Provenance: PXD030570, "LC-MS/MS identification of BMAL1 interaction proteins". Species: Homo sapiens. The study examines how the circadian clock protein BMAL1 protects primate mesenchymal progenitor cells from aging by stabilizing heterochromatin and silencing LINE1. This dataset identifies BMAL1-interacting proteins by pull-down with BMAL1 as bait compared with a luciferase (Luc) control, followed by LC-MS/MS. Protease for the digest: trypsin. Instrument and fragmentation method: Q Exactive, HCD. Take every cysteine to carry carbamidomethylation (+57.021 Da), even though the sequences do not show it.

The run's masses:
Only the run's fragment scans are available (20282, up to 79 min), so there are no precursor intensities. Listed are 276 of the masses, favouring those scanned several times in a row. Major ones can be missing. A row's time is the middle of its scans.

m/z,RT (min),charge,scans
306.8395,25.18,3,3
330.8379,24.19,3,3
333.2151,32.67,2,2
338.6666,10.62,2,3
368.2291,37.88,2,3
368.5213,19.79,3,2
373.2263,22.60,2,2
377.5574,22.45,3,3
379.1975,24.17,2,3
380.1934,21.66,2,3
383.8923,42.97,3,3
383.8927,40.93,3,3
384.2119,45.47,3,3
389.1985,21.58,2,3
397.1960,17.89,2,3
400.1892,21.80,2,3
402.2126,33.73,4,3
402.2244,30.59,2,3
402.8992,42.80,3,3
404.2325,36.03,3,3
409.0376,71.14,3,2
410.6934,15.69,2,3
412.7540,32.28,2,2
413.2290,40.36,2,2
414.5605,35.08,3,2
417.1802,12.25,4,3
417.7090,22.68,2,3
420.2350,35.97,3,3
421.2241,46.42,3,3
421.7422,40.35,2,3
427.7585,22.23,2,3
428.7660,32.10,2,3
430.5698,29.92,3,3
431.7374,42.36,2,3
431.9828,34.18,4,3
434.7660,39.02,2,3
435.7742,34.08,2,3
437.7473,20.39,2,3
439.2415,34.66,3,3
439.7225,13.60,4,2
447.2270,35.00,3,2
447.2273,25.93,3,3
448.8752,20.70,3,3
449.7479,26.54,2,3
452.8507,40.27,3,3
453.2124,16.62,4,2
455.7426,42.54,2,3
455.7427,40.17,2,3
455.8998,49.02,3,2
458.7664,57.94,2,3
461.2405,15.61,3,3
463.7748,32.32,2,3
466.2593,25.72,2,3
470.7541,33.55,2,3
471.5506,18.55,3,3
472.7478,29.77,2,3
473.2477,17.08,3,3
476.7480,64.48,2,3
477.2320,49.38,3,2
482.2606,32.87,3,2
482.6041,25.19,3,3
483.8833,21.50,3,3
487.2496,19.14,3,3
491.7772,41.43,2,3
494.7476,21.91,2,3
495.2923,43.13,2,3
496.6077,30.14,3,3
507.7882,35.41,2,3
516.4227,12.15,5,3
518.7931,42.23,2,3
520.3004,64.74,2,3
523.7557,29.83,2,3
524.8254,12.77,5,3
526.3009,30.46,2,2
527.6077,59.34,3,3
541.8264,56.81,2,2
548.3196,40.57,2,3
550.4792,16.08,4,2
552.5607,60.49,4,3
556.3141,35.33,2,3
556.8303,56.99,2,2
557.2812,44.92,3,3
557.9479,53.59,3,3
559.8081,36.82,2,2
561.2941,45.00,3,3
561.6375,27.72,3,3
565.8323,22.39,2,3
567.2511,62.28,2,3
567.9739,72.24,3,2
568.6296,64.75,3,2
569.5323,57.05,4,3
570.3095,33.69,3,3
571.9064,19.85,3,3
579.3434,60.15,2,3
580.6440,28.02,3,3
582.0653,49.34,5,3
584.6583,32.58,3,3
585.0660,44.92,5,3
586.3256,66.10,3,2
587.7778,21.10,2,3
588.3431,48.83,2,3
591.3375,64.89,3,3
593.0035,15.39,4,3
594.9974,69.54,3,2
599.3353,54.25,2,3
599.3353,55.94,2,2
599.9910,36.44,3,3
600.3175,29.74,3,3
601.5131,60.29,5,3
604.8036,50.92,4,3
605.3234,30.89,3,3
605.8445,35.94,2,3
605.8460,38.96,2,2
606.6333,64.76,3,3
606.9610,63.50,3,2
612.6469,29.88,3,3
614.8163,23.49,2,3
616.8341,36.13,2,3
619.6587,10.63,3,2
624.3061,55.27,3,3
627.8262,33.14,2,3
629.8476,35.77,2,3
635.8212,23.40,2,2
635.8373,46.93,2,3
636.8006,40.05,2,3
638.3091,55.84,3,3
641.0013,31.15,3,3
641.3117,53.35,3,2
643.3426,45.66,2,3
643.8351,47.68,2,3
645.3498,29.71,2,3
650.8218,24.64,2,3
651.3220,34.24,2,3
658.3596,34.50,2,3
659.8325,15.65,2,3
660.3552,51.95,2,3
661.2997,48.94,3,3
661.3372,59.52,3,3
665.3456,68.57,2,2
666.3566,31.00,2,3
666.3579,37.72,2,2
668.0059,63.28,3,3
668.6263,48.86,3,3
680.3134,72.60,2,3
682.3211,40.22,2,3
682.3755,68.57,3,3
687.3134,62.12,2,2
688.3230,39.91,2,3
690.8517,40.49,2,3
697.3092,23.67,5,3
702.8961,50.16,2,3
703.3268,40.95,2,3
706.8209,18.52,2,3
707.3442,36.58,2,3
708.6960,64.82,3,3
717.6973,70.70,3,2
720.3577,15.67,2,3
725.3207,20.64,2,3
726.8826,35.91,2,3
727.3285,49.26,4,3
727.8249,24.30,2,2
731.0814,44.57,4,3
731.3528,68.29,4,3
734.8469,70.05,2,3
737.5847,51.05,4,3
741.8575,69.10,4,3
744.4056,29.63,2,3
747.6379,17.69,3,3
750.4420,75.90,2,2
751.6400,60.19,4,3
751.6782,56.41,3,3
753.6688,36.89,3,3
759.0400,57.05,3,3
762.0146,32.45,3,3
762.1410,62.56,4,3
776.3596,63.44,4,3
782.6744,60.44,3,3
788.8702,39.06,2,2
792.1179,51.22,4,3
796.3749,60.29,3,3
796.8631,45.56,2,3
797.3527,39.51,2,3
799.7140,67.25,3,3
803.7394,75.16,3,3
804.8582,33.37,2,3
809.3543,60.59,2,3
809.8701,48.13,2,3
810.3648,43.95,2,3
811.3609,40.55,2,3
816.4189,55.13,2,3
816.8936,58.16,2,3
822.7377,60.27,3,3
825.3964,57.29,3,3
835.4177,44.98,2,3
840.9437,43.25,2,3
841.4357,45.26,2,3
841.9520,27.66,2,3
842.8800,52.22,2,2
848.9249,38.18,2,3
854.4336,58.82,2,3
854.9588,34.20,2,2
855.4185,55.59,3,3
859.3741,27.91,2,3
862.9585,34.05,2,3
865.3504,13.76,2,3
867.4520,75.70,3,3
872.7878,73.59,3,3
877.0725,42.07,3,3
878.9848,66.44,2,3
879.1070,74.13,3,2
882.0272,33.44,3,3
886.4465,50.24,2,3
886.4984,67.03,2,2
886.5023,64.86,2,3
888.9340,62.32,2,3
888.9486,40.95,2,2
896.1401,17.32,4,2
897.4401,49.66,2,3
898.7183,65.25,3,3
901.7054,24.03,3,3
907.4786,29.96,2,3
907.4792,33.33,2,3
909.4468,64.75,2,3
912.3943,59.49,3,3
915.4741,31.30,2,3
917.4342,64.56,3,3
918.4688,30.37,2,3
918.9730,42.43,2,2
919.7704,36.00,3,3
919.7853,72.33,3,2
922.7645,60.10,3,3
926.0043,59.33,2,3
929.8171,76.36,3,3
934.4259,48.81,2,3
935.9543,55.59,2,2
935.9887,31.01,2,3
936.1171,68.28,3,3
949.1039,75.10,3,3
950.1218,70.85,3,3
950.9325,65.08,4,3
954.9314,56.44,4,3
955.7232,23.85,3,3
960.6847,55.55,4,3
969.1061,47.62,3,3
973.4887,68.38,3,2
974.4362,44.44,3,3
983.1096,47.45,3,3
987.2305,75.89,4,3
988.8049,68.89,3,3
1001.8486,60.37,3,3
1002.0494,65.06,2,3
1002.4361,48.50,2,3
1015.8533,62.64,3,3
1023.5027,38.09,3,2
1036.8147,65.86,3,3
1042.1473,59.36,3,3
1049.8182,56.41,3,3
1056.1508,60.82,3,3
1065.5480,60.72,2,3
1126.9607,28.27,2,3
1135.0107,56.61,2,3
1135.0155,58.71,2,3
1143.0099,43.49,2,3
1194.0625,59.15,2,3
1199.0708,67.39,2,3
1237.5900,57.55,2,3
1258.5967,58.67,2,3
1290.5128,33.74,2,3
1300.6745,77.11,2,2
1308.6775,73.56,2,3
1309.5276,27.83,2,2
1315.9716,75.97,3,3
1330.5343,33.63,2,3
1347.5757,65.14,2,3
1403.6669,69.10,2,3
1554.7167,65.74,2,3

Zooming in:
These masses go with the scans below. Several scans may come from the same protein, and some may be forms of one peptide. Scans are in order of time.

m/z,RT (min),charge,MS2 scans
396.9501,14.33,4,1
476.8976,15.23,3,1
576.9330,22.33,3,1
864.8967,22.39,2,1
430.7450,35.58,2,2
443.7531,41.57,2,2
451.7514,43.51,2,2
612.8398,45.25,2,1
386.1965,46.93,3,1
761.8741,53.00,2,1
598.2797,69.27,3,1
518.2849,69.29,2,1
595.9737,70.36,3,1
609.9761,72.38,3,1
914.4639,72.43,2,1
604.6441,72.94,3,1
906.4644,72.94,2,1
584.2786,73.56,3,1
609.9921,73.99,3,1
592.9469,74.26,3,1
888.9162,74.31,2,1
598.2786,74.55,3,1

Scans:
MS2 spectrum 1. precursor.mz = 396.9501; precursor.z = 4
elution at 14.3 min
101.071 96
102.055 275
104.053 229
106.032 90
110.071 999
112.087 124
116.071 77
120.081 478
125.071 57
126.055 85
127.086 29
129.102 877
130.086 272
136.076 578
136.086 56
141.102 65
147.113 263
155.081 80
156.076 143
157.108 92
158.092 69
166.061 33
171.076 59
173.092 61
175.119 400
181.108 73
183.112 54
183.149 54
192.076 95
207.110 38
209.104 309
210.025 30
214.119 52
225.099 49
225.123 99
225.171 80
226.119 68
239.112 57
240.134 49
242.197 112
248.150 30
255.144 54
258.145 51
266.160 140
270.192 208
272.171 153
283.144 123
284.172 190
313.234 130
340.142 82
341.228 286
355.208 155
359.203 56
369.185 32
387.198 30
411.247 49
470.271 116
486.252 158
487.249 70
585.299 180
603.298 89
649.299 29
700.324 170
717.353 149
Fragment annotation: 147.11 y1+ +K, 284.17 y2+ +H, 355.21 y3+ +A, 486.25 y4+ +M, 270.19 b2+ +RL, 341.23 b3+ +A, 470.27 b4+ +E, 585.30 b5+ +D, 700.32 b6+ +D, 129.10 y1-H2O+, 130.09 y1-NH3+, 266.16 y2-H2O+, 649.30 y12-H2O++, 127.09 b2-NH3++, 242.20 a2+, 313.23 a3+, 340.14 int MAH, 102.06 E immonium, 104.05 M immonium, 110.07 H immonium, 112.09 R-NH3 immonium
Possible identities:
- RLAEDDKDGVMAHK, 0.99

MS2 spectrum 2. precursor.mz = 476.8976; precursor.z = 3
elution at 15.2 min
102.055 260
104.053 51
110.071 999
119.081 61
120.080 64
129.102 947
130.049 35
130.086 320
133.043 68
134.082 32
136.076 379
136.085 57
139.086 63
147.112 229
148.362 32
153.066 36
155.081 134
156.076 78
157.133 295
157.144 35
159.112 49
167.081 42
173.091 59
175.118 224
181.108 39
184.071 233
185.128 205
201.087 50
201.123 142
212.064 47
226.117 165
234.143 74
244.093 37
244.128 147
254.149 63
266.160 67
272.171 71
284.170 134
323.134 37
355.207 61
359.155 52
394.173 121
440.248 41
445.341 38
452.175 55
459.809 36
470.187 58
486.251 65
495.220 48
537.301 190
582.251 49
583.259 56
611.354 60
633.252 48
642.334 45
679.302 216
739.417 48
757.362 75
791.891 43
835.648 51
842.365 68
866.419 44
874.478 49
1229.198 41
Compared with scan 1, this peptide measures about 156.10 Da lighter. Recurring here: scan 1's y1+, y2+, y3+ and y4+. Shifted by that mass: scan 1's b3+ to 185.13 (b2+ here).
Fragment annotation: 147.11 y1+ +K, 284.17 y2+ +H, 355.21 y3+ +A, 486.25 y4+ +M, 642.33 y6+ +GV, 757.36 y7+ +D, 185.13 b2+ +LA, 394.17 b7++, 129.10 y1-H2O+, 130.09 y1-NH3+, 266.16 y2-H2O+, 157.13 a2+, 359.16 int DDK, 102.06 E immonium, 104.05 M immonium, 110.07 H immonium
Possible identities:
- LAEDDKDGVMAHK, 0.99

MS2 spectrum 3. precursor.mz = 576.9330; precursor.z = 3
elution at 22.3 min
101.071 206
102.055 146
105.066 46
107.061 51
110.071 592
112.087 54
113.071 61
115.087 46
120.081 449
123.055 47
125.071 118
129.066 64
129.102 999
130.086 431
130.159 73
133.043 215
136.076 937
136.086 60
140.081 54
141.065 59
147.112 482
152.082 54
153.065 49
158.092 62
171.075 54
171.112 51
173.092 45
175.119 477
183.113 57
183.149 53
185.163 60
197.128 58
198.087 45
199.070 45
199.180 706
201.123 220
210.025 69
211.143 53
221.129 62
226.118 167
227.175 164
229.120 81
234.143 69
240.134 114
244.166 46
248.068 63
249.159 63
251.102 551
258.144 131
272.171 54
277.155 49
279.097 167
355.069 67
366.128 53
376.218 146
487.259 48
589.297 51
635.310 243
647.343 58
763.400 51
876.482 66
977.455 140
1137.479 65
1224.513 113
Fragment annotation: 147.11 y1+ +K, 376.22 y3+ +TQ, 647.34 y5+ +RD, 977.46 y8+ +SQD, 1137.48 y9+ +C, 1224.51 y10+ +S, 227.18 b2+ +IL, 129.10 y1-H2O+, 130.09 y1-NH3+, 258.14 y2-NH3+, 487.26 b4-H2O+, 199.18 a2+, 366.13 int DYS, 101.07 Q immonium, 112.09 R-NH3 immonium, 133.04 C(cam) immonium, 136.08 Y immonium
Possible identities:
- ILDYSCSQDRDTQK, 0.99

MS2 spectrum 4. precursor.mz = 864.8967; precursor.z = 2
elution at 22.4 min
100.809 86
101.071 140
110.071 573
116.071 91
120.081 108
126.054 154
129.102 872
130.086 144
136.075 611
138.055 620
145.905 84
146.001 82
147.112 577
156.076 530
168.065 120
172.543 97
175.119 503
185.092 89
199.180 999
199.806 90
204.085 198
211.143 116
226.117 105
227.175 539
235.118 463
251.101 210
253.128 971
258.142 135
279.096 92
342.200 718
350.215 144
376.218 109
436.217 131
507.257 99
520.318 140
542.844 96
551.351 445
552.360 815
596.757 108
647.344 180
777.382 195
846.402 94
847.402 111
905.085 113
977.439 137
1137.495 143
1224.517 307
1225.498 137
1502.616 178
The same neutral mass as scan 3, in a different charge state and at about the same time. The peaks in common include scan 3's b2+, y1+, y3+, y5+, y9+ and y10+.
Fragment annotation: 147.11 y1+ +K, 376.22 y3+ +TQ, 647.34 y5+ +RD, 1137.50 y9+, 1224.52 y10+ +S, 1502.62 y12+ +DY, 227.18 b2+ +IL, 342.20 b3+ +D, 129.10 y1-H2O+, 130.09 y1-NH3+, 258.14 y2-NH3+, 199.18 a2+, 101.07 Q immonium, 136.08 Y immonium
Possible identities:
- ILDYSCSQDRDTQK, 0.99

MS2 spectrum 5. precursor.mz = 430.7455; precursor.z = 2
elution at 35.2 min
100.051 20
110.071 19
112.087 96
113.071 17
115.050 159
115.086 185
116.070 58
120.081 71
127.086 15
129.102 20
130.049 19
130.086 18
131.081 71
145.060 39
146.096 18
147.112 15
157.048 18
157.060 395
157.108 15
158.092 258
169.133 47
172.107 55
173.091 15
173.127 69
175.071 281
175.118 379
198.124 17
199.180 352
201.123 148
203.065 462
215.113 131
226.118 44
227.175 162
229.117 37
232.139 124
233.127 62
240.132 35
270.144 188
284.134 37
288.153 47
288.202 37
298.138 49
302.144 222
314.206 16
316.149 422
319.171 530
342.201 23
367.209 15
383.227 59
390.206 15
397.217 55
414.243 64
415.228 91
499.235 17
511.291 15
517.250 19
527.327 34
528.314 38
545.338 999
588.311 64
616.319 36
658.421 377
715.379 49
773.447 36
Fragment annotation: 175.12 y1+ +R, 232.14 y2+ +G, 319.17 y3+ +S, 545.34 y5+ +LL, 658.42 y6+ +L, 773.45 y7+ +D, 203.07 b2+ +SD, 316.15 b3+ +L, 157.11 y1-H2O+, 158.09 y1-NH3+, 215.11 y2-NH3+, 302.14 y3-NH3+, 414.24 y4-H2O+, 415.23 y4-NH3+, 527.33 y5-H2O+, 528.31 y5-NH3+, 298.14 b3-H2O+, 175.07 a2+, 288.15 a3+, 145.06 int SG, 173.13 int LS-CO, 199.18 int LL-CO, 201.12 int LS, 227.18 int LL, 229.12 int DL, 314.21 int LLS, 342.20 int DLL, 112.09 R-NH3 immonium
Possible identities:
- SDLLLSGR, 0.99

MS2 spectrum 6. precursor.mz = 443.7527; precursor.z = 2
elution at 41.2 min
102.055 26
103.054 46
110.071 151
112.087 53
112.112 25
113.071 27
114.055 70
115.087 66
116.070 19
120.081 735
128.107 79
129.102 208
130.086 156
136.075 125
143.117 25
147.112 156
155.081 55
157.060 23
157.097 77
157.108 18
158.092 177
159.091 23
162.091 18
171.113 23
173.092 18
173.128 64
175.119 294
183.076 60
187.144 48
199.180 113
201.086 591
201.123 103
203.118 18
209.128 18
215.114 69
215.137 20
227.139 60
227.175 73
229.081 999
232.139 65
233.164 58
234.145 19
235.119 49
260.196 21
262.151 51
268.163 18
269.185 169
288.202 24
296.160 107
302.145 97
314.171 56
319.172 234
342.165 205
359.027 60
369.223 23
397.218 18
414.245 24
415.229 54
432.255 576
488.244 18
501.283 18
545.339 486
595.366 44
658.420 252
Against scan 5, the neutral mass is about 26.01 Da heavier. Recurring here: that scan's y1+, y2+, y3+, y5+ and y6+. Moved by the same mass: scan 5's b2+ to 229.08, b3+ to 342.17.
Fragment annotation: 175.12 y1+ +R, 232.14 y2+ +G, 319.17 y3+ +S, 432.26 y4+ +L, 545.34 y5+ +L, 658.42 y6+ +L, 114.06 b1+ +[+26.0157]-S, 229.08 b2+ +D, 342.17 b3+ +L, 157.11 y1-H2O+, 158.09 y1-NH3+, 215.11 y2-NH3+, 302.15 y3-NH3+, 414.25 y4-H2O+, 415.23 y4-NH3+, 201.09 a2+, 314.17 a3+, 173.13 int LS-CO, 199.18 int LL-CO, 201.12 int LS, 227.18 int LL, 112.09 R-NH3 immonium
Possible identities:
- [+26.0157]-SDLLLSGR, 0.85

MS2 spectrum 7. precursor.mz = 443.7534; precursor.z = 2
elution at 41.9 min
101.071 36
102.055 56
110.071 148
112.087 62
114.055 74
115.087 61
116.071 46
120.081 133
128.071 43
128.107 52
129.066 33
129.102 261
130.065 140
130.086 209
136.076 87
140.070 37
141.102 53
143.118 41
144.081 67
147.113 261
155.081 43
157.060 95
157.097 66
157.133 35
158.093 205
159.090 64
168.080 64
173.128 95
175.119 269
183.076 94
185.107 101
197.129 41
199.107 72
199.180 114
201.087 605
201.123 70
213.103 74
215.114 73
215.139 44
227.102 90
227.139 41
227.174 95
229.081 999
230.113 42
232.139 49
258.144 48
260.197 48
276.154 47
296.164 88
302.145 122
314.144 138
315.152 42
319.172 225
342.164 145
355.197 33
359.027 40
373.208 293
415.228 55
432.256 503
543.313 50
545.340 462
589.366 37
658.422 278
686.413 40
The same precursor as scan 6. Recurring here: that scan's b2+, b3+, y1+, y2+, y3+, y4+, y5+ and y6+.
Fragment annotation: 175.12 y1+ +R, 232.14 y2+ +G, 319.17 y3+ +S, 432.26 y4+ +L, 545.34 y5+ +L, 658.42 y6+ +L, 114.06 b1+ +[+26.0157]-S, 229.08 b2+ +D, 342.16 b3+ +L, 158.09 y1-NH3+, 215.11 y2-NH3+, 302.15 y3-NH3+, 415.23 y4-NH3+, 201.09 a2+, 173.13 int LS-CO, 199.18 int LL-CO, 201.12 int LS, 227.17 int LL, 258.14 int LSG, 112.09 R-NH3 immonium
Possible identities:
- [+26.0157]-SDLLLSGR, 0.85

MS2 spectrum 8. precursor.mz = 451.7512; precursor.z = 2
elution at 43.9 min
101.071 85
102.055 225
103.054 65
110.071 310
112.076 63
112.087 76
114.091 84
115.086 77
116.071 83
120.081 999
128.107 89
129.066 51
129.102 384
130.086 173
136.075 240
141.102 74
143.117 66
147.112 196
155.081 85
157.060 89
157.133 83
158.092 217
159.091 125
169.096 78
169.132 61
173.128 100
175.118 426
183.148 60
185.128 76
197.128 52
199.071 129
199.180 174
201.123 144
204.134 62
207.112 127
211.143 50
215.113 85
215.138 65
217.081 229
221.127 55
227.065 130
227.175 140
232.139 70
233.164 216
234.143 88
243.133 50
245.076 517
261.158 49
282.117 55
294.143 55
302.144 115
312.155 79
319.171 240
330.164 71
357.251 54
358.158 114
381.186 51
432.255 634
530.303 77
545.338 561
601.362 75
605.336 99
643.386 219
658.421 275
Compared with scan 5, the neutral mass is about 42.01 Da heavier. Recurring here: that scan's y1+, y2+, y3+, y5+ and y6+. Moved by the same mass: that scan's b2+ to 245.08, b3+ to 358.16.
Fragment annotation: 175.12 y1+ +R, 232.14 y2+ +G, 319.17 y3+ +S, 432.26 y4+ +L, 545.34 y5+ +L, 658.42 y6+ +L, 245.08 b2+ +[+42.0106]-SD, 358.16 b3+ +L, 158.09 y1-NH3+, 215.11 y2-NH3+, 302.14 y3-NH3+, 227.07 b2-H2O+, 102.06 a1+, 217.08 a2+, 330.16 a3+, 112.09 R-NH3 immonium
Possible identities:
- [+42.0106]-SDLLLSGR, 0.85

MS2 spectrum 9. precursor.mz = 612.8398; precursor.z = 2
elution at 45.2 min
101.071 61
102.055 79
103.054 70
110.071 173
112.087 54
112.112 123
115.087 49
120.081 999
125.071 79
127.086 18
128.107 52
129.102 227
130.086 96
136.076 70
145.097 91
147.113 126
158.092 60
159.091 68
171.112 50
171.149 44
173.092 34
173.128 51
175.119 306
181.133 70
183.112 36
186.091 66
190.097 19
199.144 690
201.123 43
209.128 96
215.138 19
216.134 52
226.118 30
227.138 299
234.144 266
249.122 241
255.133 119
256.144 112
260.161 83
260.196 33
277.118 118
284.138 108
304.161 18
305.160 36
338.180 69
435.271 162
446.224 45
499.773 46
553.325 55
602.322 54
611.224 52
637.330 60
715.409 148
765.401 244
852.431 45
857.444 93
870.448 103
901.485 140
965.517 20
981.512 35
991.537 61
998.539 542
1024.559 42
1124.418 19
Fragment annotation: 147.11 y1+ +K, 234.14 y2+ +S, 446.22 y4+ +PD, 602.32 y5+ +R, 715.41 y6+ +I, 901.49 y7+ +W, 998.54 y8+ +P, 499.77 y8++, 227.14 b2+ +[+26.0157]-LS, 991.54 b8+, 129.10 y1-H2O+, 130.09 y1-NH3+, 216.13 y2-H2O+, 981.51 y8-NH3+, 209.13 b2-H2O+, 112.11 a1+, 199.14 a2+, 553.33 int PWIR, 765.40 int PWIRPD, 112.09 R-NH3 immonium, 159.09 W immonium
Possible identities:
- [+26.0157]-LSPWIRPDSK, 0.80

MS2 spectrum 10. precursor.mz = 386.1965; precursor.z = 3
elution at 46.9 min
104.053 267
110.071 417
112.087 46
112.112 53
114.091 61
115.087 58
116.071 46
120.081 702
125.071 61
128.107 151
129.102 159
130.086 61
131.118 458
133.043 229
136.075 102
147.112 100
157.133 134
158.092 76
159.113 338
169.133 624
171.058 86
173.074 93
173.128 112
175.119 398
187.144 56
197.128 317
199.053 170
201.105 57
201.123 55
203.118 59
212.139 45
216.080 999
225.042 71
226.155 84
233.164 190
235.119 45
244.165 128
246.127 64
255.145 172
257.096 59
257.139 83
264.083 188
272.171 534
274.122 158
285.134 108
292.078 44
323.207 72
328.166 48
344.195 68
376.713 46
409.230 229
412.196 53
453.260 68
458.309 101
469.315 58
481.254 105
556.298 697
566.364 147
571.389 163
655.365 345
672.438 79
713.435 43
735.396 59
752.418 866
Fragment annotation: 175.12 y1+ +R, 272.17 y2+ +P, 409.23 y3+ +H, 556.30 y4+ +F, 655.37 y5+ +V, 752.42 y6+ +P, 376.71 y6++, 274.12 b2+ +LC, 158.09 y1-NH3+, 255.15 y2-NH3+, 735.40 y6-NH3+, 246.13 a2+, 169.13 int PV-CO, 197.13 int PV, 235.12 int HP, 257.14 int FH-CO, 264.08 int CM-CO, 285.13 int FH, 292.08 int CM, 328.17 int MPV, 344.20 int PVF, 481.25 int PVFH, 104.05 M immonium, 110.07 H immonium, 112.09 R-NH3 immonium, 120.08 F immonium, 133.04 C(cam) immonium
Possible identities:
- LCMPVFHPR, 0.99

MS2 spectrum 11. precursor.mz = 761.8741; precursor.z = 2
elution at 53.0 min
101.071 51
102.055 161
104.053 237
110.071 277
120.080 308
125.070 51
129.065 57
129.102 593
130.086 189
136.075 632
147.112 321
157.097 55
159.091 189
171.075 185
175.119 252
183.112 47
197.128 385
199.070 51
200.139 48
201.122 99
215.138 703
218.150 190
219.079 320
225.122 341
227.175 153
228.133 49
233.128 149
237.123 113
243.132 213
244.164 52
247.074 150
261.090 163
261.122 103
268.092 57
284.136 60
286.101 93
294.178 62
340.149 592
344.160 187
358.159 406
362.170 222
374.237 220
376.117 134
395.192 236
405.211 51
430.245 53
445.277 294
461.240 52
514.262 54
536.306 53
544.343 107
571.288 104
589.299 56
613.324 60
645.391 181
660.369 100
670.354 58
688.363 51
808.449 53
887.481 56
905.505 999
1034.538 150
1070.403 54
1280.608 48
Fragment annotation: 147.11 y1+ +K, 218.15 y2+ +A, 374.24 y4+ +GV, 445.28 y5+ +A, 544.34 y6+ +V, 645.39 y7+ +T, 808.45 y8+ +Y, 905.51 y9+ +P, 1034.54 y10+ +E, 1280.61 y12+ +DM, 243.13 b2+ +EL, 358.16 b3+ +D, 129.10 y1-H2O+, 130.09 y1-NH3+, 200.14 y2-H2O+, 201.12 y2-NH3+, 225.12 b2-H2O+, 340.15 b3-H2O+, 102.06 a1+, 215.14 a2+, 101.07 int AG-CO, 129.07 int AG, 157.10 int GV, 219.08 int DM-CO, 228.13 int VAG, 233.13 int PY-CO, 247.07 int DM, 261.09 int ME, 261.12 int PY, 344.16 int PYT-H2O, 362.17 int PYT, 376.12 int DME, 461.24 int PYTV, 589.30 int PYTVAG, 104.05 M immonium, 136.08 Y immonium
Possible identities:
- ELDMEPYTVAGVAK, 0.99

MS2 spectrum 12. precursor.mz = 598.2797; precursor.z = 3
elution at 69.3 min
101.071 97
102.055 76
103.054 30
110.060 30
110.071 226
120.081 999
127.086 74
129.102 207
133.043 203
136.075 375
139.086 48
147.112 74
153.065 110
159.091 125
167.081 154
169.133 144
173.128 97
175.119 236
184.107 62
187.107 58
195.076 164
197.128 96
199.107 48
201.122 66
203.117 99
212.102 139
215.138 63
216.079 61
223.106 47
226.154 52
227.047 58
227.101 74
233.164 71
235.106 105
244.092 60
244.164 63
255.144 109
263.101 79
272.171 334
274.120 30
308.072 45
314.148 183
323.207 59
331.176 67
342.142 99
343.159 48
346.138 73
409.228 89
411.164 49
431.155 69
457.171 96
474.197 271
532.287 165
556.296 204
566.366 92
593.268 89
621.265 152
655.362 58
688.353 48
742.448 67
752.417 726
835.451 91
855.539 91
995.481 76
Compared with scan 10, this peptide measures about 636.25 Da heavier. The peaks in common include that scan's y1+, y2+, y3+, y4+, y5+ and y6+.
Fragment annotation: 175.12 y1+ +R, 272.17 y2+ +P, 409.23 y3+ +H, 556.30 y4+ +F, 655.36 y5+ +V, 752.42 y6+ +P, 212.10 b2+ +[+26.0157]-QG, 474.20 b4+ +FD, 621.27 b5+ +F, 255.14 y2-NH3+, 835.45 y7-CH4SO+, 995.48 y8-CH4SO+, 195.08 b2-NH3+, 342.14 b3-NH3+, 457.17 b4-NH3+, 127.09 a1+, 184.11 a2+, 331.18 a3+, 593.27 a5+, 169.13 int PV-CO, 197.13 int PV, 235.11 int FD-CO, 263.10 int FD, 274.12 int LC, 308.07 int CM[+15.9949], 101.07 Q immonium, 110.07 H immonium, 120.08 F immonium, 133.04 C(cam) immonium
Possible identities:
- [+26.0157]-QGFDFLCM[+15.9949]PVFHPR, 0.85

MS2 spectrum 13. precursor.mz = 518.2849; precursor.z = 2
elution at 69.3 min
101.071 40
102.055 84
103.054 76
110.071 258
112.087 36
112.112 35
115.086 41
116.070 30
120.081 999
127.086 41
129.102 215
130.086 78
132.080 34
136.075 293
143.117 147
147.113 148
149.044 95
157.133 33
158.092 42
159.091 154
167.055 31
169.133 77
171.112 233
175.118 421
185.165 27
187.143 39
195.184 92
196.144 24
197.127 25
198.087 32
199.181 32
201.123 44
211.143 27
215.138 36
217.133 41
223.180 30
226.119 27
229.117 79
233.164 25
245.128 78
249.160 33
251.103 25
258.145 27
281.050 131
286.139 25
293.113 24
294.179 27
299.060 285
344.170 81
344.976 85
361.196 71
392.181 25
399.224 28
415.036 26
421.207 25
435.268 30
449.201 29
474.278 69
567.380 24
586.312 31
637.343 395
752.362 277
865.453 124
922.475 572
Fragment annotation: 175.12 y1+ +R, 361.20 y2+ +W, 474.28 y3+ +L, 637.34 y4+ +Y, 865.45 y6+ +LD, 922.48 y7+ +G, 171.11 b2+ +IG, 399.22 b4+ +LD, 158.09 y1-NH3+, 344.17 y2-NH3+, 143.12 a2+, 201.12 int LD-CO, 229.12 int LD, 286.14 int GLD, 392.18 int LDY, 449.20 int GLDY, 112.09 R-NH3 immonium, 136.08 Y immonium, 159.09 W immonium
Possible identities:
- IGLDYLWR, 0.99

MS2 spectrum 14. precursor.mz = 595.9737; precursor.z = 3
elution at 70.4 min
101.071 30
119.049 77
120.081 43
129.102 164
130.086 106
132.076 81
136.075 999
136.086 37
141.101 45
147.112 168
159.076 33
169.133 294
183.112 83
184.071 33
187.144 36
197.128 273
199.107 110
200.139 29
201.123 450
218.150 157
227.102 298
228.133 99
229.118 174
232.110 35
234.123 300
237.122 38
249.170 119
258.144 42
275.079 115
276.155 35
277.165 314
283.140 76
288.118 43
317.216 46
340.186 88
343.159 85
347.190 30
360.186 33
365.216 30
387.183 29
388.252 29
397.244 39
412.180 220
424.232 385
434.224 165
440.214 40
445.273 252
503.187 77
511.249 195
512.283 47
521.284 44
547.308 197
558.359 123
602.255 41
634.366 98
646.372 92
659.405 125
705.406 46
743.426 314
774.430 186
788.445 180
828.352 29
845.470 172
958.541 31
Fragment annotation: 147.11 y1+ +K, 218.15 y2+ +A, 317.22 y3+ +V, 388.25 y4+ +A, 445.27 y5+ +G, 558.36 y6+ +L, 659.41 y7+ +T, 774.43 y8+ +D, 845.47 y9+ +A, 958.54 y10+ +I, 229.12 b2+ +DL, 343.16 b3+ +N, 503.19 b4+ +C, 602.26 b5+ +V, 828.35 b7+ +PE, 129.10 y1-H2O+, 130.09 y1-NH3+, 200.14 y2-H2O+, 201.12 a2+, 228.13 int GAV, 288.12 int ADT, 340.19 int PEI, 387.18 int DTLG
Possible identities:
- DLNCVPEIADTLGAVAK, 0.99

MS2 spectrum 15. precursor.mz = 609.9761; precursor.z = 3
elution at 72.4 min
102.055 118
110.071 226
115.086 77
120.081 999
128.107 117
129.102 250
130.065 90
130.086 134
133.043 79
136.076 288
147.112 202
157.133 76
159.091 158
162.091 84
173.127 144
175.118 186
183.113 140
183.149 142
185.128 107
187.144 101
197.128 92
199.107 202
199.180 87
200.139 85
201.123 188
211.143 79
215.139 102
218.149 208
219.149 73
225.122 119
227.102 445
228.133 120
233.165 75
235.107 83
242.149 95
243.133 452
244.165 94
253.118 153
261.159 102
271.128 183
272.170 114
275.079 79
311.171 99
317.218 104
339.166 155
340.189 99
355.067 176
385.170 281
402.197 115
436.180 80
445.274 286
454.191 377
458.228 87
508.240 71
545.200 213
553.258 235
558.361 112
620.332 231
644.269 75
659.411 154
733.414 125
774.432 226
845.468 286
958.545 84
Compared with scan 14, this peptide measures about 42.01 Da heavier. The peaks in common include scan 14's y2+, y3+, y5+, y6+, y7+, y8+, y9+ and y10+. Moved by the same mass: that scan's b2+ to 271.13, b3+ to 385.17, b4+ to 545.20, b5+ to 644.27.
Fragment annotation: 147.11 y1+ +K, 218.15 y2+ +A, 317.22 y3+ +V, 445.27 y5+ +GA, 558.36 y6+ +L, 659.41 y7+ +T, 774.43 y8+ +D, 845.47 y9+ +A, 958.55 y10+ +I, 271.13 b2+ +[+42.0106]-DL, 385.17 b3+ +N, 545.20 b4+ +C, 644.27 b5+ +V, 129.10 y1-H2O+, 130.09 y1-NH3+, 200.14 y2-H2O+, 201.12 y2-NH3+, 253.12 b2-H2O+, 243.13 a2+, 228.13 int GAV, 242.15 int LGA, 102.06 E immonium, 133.04 C(cam) immonium
Possible identities:
- [+42.0106]-DLNCVPEIADTLGAVAK, 0.85

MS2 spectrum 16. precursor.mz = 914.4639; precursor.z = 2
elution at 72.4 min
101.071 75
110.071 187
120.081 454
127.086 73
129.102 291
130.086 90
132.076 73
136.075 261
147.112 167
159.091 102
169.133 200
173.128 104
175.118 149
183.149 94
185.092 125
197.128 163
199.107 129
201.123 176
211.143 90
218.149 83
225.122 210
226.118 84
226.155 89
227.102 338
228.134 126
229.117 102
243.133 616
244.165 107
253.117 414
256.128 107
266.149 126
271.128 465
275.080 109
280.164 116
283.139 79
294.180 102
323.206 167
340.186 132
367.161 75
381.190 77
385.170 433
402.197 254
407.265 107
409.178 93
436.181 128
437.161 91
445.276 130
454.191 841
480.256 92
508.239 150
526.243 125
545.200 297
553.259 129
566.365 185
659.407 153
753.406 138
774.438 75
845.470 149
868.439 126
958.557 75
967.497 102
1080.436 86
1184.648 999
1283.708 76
Same neutral mass as scan 15, at another charge and at about the same time. Shared peaks include scan 15's b4+, y1+, y2+, y5+, y7+, y8+, y9+ and y10+.
Fragment annotation: 147.11 y1+ +K, 218.15 y2+ +A, 445.28 y5+ +GAV, 659.41 y7+ +TL, 774.44 y8+ +D, 845.47 y9+ +A, 958.56 y10+ +I, 1184.65 y12+ +PE, 1283.71 y13+ +V, 271.13 b2+ +[+42.0106]-DL, 385.17 b3+ +N, 545.20 b4+ +C, 129.10 y1-H2O+, 130.09 y1-NH3+, 201.12 y2-NH3+, 253.12 b2-H2O+, 367.16 b3-H2O+, 243.13 a2+, 228.13 int GAV, 340.19 int PEI
Possible identities:
- [+42.0106]-DLNCVPEIADTLGAVAK, 0.85

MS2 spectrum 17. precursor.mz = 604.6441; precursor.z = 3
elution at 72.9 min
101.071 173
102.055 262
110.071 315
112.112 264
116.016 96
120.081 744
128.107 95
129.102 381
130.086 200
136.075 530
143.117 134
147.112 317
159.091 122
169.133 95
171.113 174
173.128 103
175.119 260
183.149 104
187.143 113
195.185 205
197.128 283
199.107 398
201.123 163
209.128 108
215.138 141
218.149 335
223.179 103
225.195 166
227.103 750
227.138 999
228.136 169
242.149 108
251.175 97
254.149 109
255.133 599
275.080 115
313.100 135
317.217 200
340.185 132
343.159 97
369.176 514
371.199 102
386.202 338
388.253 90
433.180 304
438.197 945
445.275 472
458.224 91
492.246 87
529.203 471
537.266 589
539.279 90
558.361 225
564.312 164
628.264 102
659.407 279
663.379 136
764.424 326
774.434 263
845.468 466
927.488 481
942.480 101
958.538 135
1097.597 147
Relative to scan 14, the neutral mass is about 26.01 Da heavier. Shared peaks include scan 14's y2+, y3+, y4+, y5+, y6+, y7+, y8+ and y9+. Moved by the same mass: scan 14's b2+ to 255.13, b3+ to 369.18, b4+ to 529.20.
Fragment annotation: 147.11 y1+ +K, 218.15 y2+ +A, 317.22 y3+ +V, 388.25 y4+ +A, 445.28 y5+ +G, 558.36 y6+ +L, 659.41 y7+ +T, 774.43 y8+ +D, 845.47 y9+ +A, 255.13 b2+ +[+26.0157]-DL, 369.18 b3+ +N, 529.20 b4+ +C, 129.10 y1-H2O+, 130.09 y1-NH3+, 201.12 y2-NH3+, 227.14 a2+, 228.14 int GAV, 242.15 int LGA, 340.19 int PEI, 102.06 E immonium
Possible identities:
- [+26.0157]-DLNCVPEIADTLGAVAK, 0.90

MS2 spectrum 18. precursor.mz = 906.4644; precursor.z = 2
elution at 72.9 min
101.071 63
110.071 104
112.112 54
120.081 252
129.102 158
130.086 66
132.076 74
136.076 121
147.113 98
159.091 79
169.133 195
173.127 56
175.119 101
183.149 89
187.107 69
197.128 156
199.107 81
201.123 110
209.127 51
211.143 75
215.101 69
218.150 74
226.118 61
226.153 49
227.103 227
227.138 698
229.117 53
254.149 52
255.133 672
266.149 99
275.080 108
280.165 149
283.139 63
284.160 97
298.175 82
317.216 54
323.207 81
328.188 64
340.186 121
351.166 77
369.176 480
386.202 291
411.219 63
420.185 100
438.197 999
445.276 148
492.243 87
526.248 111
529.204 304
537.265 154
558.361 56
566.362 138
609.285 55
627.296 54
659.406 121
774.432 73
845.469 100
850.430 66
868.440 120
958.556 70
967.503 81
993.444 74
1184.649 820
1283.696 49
The same neutral mass as scan 17, in a different charge state and at about the same time. Shared peaks include scan 17's y1+, y2+, y3+, y5+, y6+, y7+, y8+ and y9+.
Fragment annotation: 147.11 y1+ +K, 218.15 y2+ +A, 317.22 y3+ +V, 445.28 y5+ +GA, 558.36 y6+ +L, 659.41 y7+ +T, 774.43 y8+ +D, 845.47 y9+ +A, 958.56 y10+ +I, 1184.65 y12+ +PE, 255.13 b2+ +[+26.0157]-DL, 369.18 b3+ +N, 529.20 b4+ +C, 129.10 y1-H2O+, 130.09 y1-NH3+, 201.12 y2-NH3+, 351.17 b3-H2O+, 227.14 a2+, 169.13 int VP-CO, 197.13 int VP, 199.11 int PE-CO, 227.10 int PE, 275.08 int NC, 340.19 int PEI, 411.22 int PEIA, 526.25 int PEIAD, 627.30 int PEIADT
Possible identities:
- [+26.0157]-DLNCVPEIADTLGAVAK, 0.85

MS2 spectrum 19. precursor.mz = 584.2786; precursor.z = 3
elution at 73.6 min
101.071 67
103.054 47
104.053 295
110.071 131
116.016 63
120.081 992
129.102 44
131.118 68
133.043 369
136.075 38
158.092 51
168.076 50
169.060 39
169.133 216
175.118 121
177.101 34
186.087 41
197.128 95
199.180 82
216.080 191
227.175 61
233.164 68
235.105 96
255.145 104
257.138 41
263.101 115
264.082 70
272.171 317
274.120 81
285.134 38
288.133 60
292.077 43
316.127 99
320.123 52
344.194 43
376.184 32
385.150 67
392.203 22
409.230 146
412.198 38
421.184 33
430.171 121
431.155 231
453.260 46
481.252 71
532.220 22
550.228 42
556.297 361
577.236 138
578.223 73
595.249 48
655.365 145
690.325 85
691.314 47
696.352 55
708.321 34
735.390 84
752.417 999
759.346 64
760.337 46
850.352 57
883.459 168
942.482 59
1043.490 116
Compared with scan 10, this peptide measures about 594.25 Da heavier. Recurring here: that scan's y1+, y2+, y3+, y4+, y5+ and y6+.
Fragment annotation: 175.12 y1+ +R, 272.17 y2+ +P, 409.23 y3+ +H, 556.30 y4+ +F, 655.37 y5+ +V, 752.42 y6+ +P, 883.46 y7+ +M, 1043.49 y8+ +C, 186.09 b2+ +QG, 595.25 b5+ +FDF, 255.15 y2-NH3+, 392.20 y3-NH3+, 735.39 y6-NH3+, 168.08 b2-H2O+, 169.06 b2-NH3+, 316.13 b3-NH3+, 430.17 b4-H2O+, 431.16 b4-NH3+, 577.24 b5-H2O+, 578.22 b5-NH3+, 690.33 b6-H2O+, 850.35 b7-H2O+, 101.07 a1+, 158.09 a2+, 169.13 int PV-CO, 197.13 int PV, 235.11 int FD-CO, 257.14 int FH-CO, 263.10 int FD, 264.08 int CM-CO, 274.12 int LC, 285.13 int FH, 292.08 int CM, 320.12 int GFD, 344.19 int PVF, 376.18 int DFL, 481.25 int PVFH, 104.05 M immonium, 110.07 H immonium, 120.08 F immonium, 133.04 C(cam) immonium
Possible identities:
- QGFDFLCMPVFHPR, 0.99

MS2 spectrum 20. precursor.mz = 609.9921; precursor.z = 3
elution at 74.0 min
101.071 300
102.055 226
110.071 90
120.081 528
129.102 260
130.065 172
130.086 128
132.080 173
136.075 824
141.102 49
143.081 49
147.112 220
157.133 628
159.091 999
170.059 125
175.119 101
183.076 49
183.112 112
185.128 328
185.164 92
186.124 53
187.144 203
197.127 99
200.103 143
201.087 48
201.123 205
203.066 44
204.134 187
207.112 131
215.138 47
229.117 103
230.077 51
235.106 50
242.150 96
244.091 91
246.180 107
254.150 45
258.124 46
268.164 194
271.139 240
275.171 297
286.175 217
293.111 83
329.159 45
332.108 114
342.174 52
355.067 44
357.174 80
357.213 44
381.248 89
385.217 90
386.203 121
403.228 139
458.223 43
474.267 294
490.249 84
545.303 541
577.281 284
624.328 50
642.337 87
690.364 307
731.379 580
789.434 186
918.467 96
Fragment annotation: 147.11 y1+ +K, 204.13 y2+ +G, 275.17 y3+ +A, 403.23 y4+ +Q, 474.27 y5+ +A, 545.30 y6+ +A, 731.38 y7+ +W, 185.13 b2+ +AL, 286.18 b3+ +T, 642.34 b6+ +LQD, 129.10 y1-H2O+, 130.09 y1-NH3+, 186.12 y2-H2O+, 385.22 y4-H2O+, 386.20 y4-NH3+, 268.16 b3-H2O+, 381.25 b4-H2O+, 624.33 b6-H2O+, 157.13 a2+, 143.08 int AA, 187.14 int LT-CO, 197.13 int LT-H2O, 200.10 int AQ, 201.12 int DL-CO, 215.14 int LT, 229.12 int DL, 230.08 int DN, 242.15 int LQ, 244.09 int QD, 258.12 int WA, 271.14 int AAQ, 329.16 int WAA, 342.17 int AAQA, 357.17 int LQD, 458.22 int TLQD, 101.07 Q immonium, 159.09 W immonium
Possible identities:
- ALTLQDLDNIWAAQAGK, 0.99
Probably co-isolated: FSQLAEAYEVLSDEVK/3 at m/z 609.97, with 235.11 b2+, 246.18 y2+, 490.25 y4+, 577.28 y5+, 690.36 y6+, 789.43 y7+

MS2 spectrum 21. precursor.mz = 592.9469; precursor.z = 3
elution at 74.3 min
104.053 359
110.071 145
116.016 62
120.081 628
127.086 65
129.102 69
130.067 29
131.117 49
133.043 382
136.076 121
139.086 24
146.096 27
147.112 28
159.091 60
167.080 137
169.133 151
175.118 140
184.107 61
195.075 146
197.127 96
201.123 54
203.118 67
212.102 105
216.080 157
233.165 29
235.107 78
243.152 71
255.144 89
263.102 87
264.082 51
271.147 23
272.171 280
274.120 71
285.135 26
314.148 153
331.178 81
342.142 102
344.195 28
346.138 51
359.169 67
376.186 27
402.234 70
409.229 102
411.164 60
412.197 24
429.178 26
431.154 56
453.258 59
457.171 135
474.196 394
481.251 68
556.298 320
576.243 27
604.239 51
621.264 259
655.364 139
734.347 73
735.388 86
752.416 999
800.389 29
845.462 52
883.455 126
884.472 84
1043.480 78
Compared with scan 12, the neutral mass is about 16.00 Da lighter. Recurring here: scan 12's b4+, b5+, y1+, y2+, y3+, y4+, y5+ and y6+.
Fragment annotation: 175.12 y1+ +R, 272.17 y2+ +P, 409.23 y3+ +H, 556.30 y4+ +F, 655.36 y5+ +V, 752.42 y6+ +P, 883.46 y7+ +M, 1043.48 y8+ +C, 212.10 b2+ +[+26.0157]-QG, 359.17 b3+ +F, 474.20 b4+ +D, 621.26 b5+ +F, 734.35 b6+ +L, 255.14 y2-NH3+, 735.39 y6-NH3+, 195.08 b2-NH3+, 342.14 b3-NH3+, 457.17 b4-NH3+, 604.24 b5-NH3+, 127.09 a1+, 184.11 a2+, 331.18 a3+, 169.13 int PV-CO, 197.13 int PV, 235.11 int FD-CO, 263.10 int FD, 274.12 int LC, 285.14 int FH, 344.20 int PVF, 376.19 int DFL, 481.25 int PVFH, 104.05 M immonium, 110.07 H immonium, 120.08 F immonium, 133.04 C(cam) immonium
Possible identities:
- [+26.0157]-QGFDFLCMPVFHPR, 0.85

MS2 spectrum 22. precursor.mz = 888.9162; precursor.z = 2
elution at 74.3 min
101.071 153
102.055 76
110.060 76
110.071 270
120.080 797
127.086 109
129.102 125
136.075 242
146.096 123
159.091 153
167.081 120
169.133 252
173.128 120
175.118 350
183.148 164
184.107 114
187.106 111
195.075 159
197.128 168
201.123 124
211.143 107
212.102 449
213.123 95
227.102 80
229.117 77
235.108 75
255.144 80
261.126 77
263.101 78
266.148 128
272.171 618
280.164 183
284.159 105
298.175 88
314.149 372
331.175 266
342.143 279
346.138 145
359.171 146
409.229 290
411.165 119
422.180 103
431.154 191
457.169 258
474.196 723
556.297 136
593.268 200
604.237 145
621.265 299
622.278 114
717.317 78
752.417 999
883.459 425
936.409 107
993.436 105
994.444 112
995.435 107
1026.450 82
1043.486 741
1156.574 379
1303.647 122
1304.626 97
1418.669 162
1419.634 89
The same neutral mass as scan 21, at another charge and at about the same time. Recurring here: that scan's b5+, y1+, y2+, y3+, y4+, y6+, y7+ and y8+.
Fragment annotation: 175.12 y1+ +R, 272.17 y2+ +P, 409.23 y3+ +H, 556.30 y4+ +F, 752.42 y6+ +PV, 883.46 y7+ +M, 1043.49 y8+ +C, 1156.57 y9+ +L, 1303.65 y10+ +F, 1418.67 y11+ +D, 212.10 b2+ +[+26.0157]-QG, 359.17 b3+ +F, 474.20 b4+ +D, 621.27 b5+ +F, 255.14 y2-NH3+, 195.08 b2-NH3+, 342.14 b3-NH3+, 457.17 b4-NH3+, 604.24 b5-NH3+, 717.32 b6-NH3+, 127.09 a1+, 184.11 a2+, 331.18 a3+, 593.27 a5+, 169.13 int PV-CO, 197.13 int PV, 235.11 int FD-CO, 263.10 int FD, 101.07 Q immonium, 110.07 H immonium, 120.08 F immonium
Possible identities:
- [+26.0157]-QGFDFLCMPVFHPR, 0.85

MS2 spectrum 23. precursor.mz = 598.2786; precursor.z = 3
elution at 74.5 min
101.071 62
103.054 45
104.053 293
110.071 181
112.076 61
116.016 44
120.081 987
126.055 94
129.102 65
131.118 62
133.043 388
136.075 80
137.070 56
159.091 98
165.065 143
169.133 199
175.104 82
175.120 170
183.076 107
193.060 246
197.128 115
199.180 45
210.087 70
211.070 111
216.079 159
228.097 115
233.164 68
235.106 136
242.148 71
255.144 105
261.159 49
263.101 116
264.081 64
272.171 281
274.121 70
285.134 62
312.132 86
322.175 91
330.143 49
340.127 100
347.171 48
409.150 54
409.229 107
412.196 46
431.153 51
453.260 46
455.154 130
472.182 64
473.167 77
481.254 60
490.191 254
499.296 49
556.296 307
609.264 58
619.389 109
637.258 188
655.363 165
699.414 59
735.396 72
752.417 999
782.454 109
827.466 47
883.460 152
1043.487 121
Relative to scan 19, this peptide measures about 42.00 Da heavier. Shared peaks include that scan's y1+, y2+, y3+, y4+, y5+, y6+, y7+ and y8+. Moved by the same mass: that scan's b5+ to 637.26.
Fragment annotation: 175.12 y1+ +R, 272.17 y2+ +P, 409.23 y3+ +H, 556.30 y4+ +F, 655.36 y5+ +V, 752.42 y6+ +P, 883.46 y7+ +M, 1043.49 y8+ +C, 228.10 b2+ +[+42.0106]-QG, 490.19 b4+ +FD, 637.26 b5+ +F, 255.14 y2-NH3+, 735.40 y6-NH3+, 210.09 b2-H2O+, 211.07 b2-NH3+, 472.18 b4-H2O+, 473.17 b4-NH3+, 347.17 a3+, 609.26 a5+, 169.13 int PV-CO, 197.13 int PV, 233.16 int FL-CO, 235.11 int FD-CO, 261.16 int FL, 263.10 int FD, 274.12 int LC, 285.13 int FH, 481.25 int PVFH, 101.07 Q immonium, 104.05 M immonium, 110.07 H immonium, 120.08 F immonium, 133.04 C(cam) immonium
Possible identities:
- [+42.0106]-QGFDFLCMPVFHPR, 0.85

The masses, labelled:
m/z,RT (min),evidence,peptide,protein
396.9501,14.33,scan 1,RLAEDDKDGVMAHK,USP9X (or a close relative)
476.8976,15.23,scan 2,LAEDDKDGVMAHK,USP9X (or a close relative)
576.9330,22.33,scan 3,ILDYSCSQDRDTQK,USP9X
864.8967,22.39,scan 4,ILDYSCSQDRDTQK,USP9X
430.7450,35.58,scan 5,SDLLLSGR,PRMT5
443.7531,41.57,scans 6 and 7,[+26.0157]-SDLLLSGR,PRMT5
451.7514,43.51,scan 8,[+42.0106]-SDLLLSGR,PRMT5
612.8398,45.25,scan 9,[+26.0157]-LSPWIRPDSK (uncertain),"PRMT5, if the peptide is right"
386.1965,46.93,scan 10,LCMPVFHPR,PRMT5
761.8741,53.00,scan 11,ELDMEPYTVAGVAK,USP9X
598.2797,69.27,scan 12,[+26.0157]-QGFDFLCM[+15.9949]PVFHPR,PRMT5
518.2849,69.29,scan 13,IGLDYLWR,USP9X (or a close relative)
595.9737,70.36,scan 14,DLNCVPEIADTLGAVAK,PRMT5
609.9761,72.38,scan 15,[+42.0106]-DLNCVPEIADTLGAVAK,PRMT5
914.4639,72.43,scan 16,[+42.0106]-DLNCVPEIADTLGAVAK,PRMT5
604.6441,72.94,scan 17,[+26.0157]-DLNCVPEIADTLGAVAK,PRMT5
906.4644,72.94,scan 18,[+26.0157]-DLNCVPEIADTLGAVAK,PRMT5
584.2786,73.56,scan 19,QGFDFLCMPVFHPR,PRMT5
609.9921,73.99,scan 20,ALTLQDLDNIWAAQAGK,USP9X (or a close relative)
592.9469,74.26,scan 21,[+26.0157]-QGFDFLCMPVFHPR,PRMT5
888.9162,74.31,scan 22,[+26.0157]-QGFDFLCMPVFHPR,PRMT5
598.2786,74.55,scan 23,[+42.0106]-QGFDFLCMPVFHPR,PRMT5

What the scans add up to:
- Scans 1, 2, 3, 4, 11, 13 and 20: 6 peptides of Ubiquitin carboxyl-terminal hydrolase 9X (USP9X, Q93008). These scans cover residues 425-441, 493-506, 535-548, 769-776 and 1821-1834 of its 2554 residues. 4 of the peptides could also come from a close relative.
- Scans 5, 6, 7, 8, 10, 12, 14, 15, 16, 17, 18, 19, 21, 22 and 23: 4 peptides of Protein arginine N-methyltransferase 5 (PRMT5, O14744). These scans cover residues 19-49 and 69-76 of its 637 residues. Scan 9 may belong here too.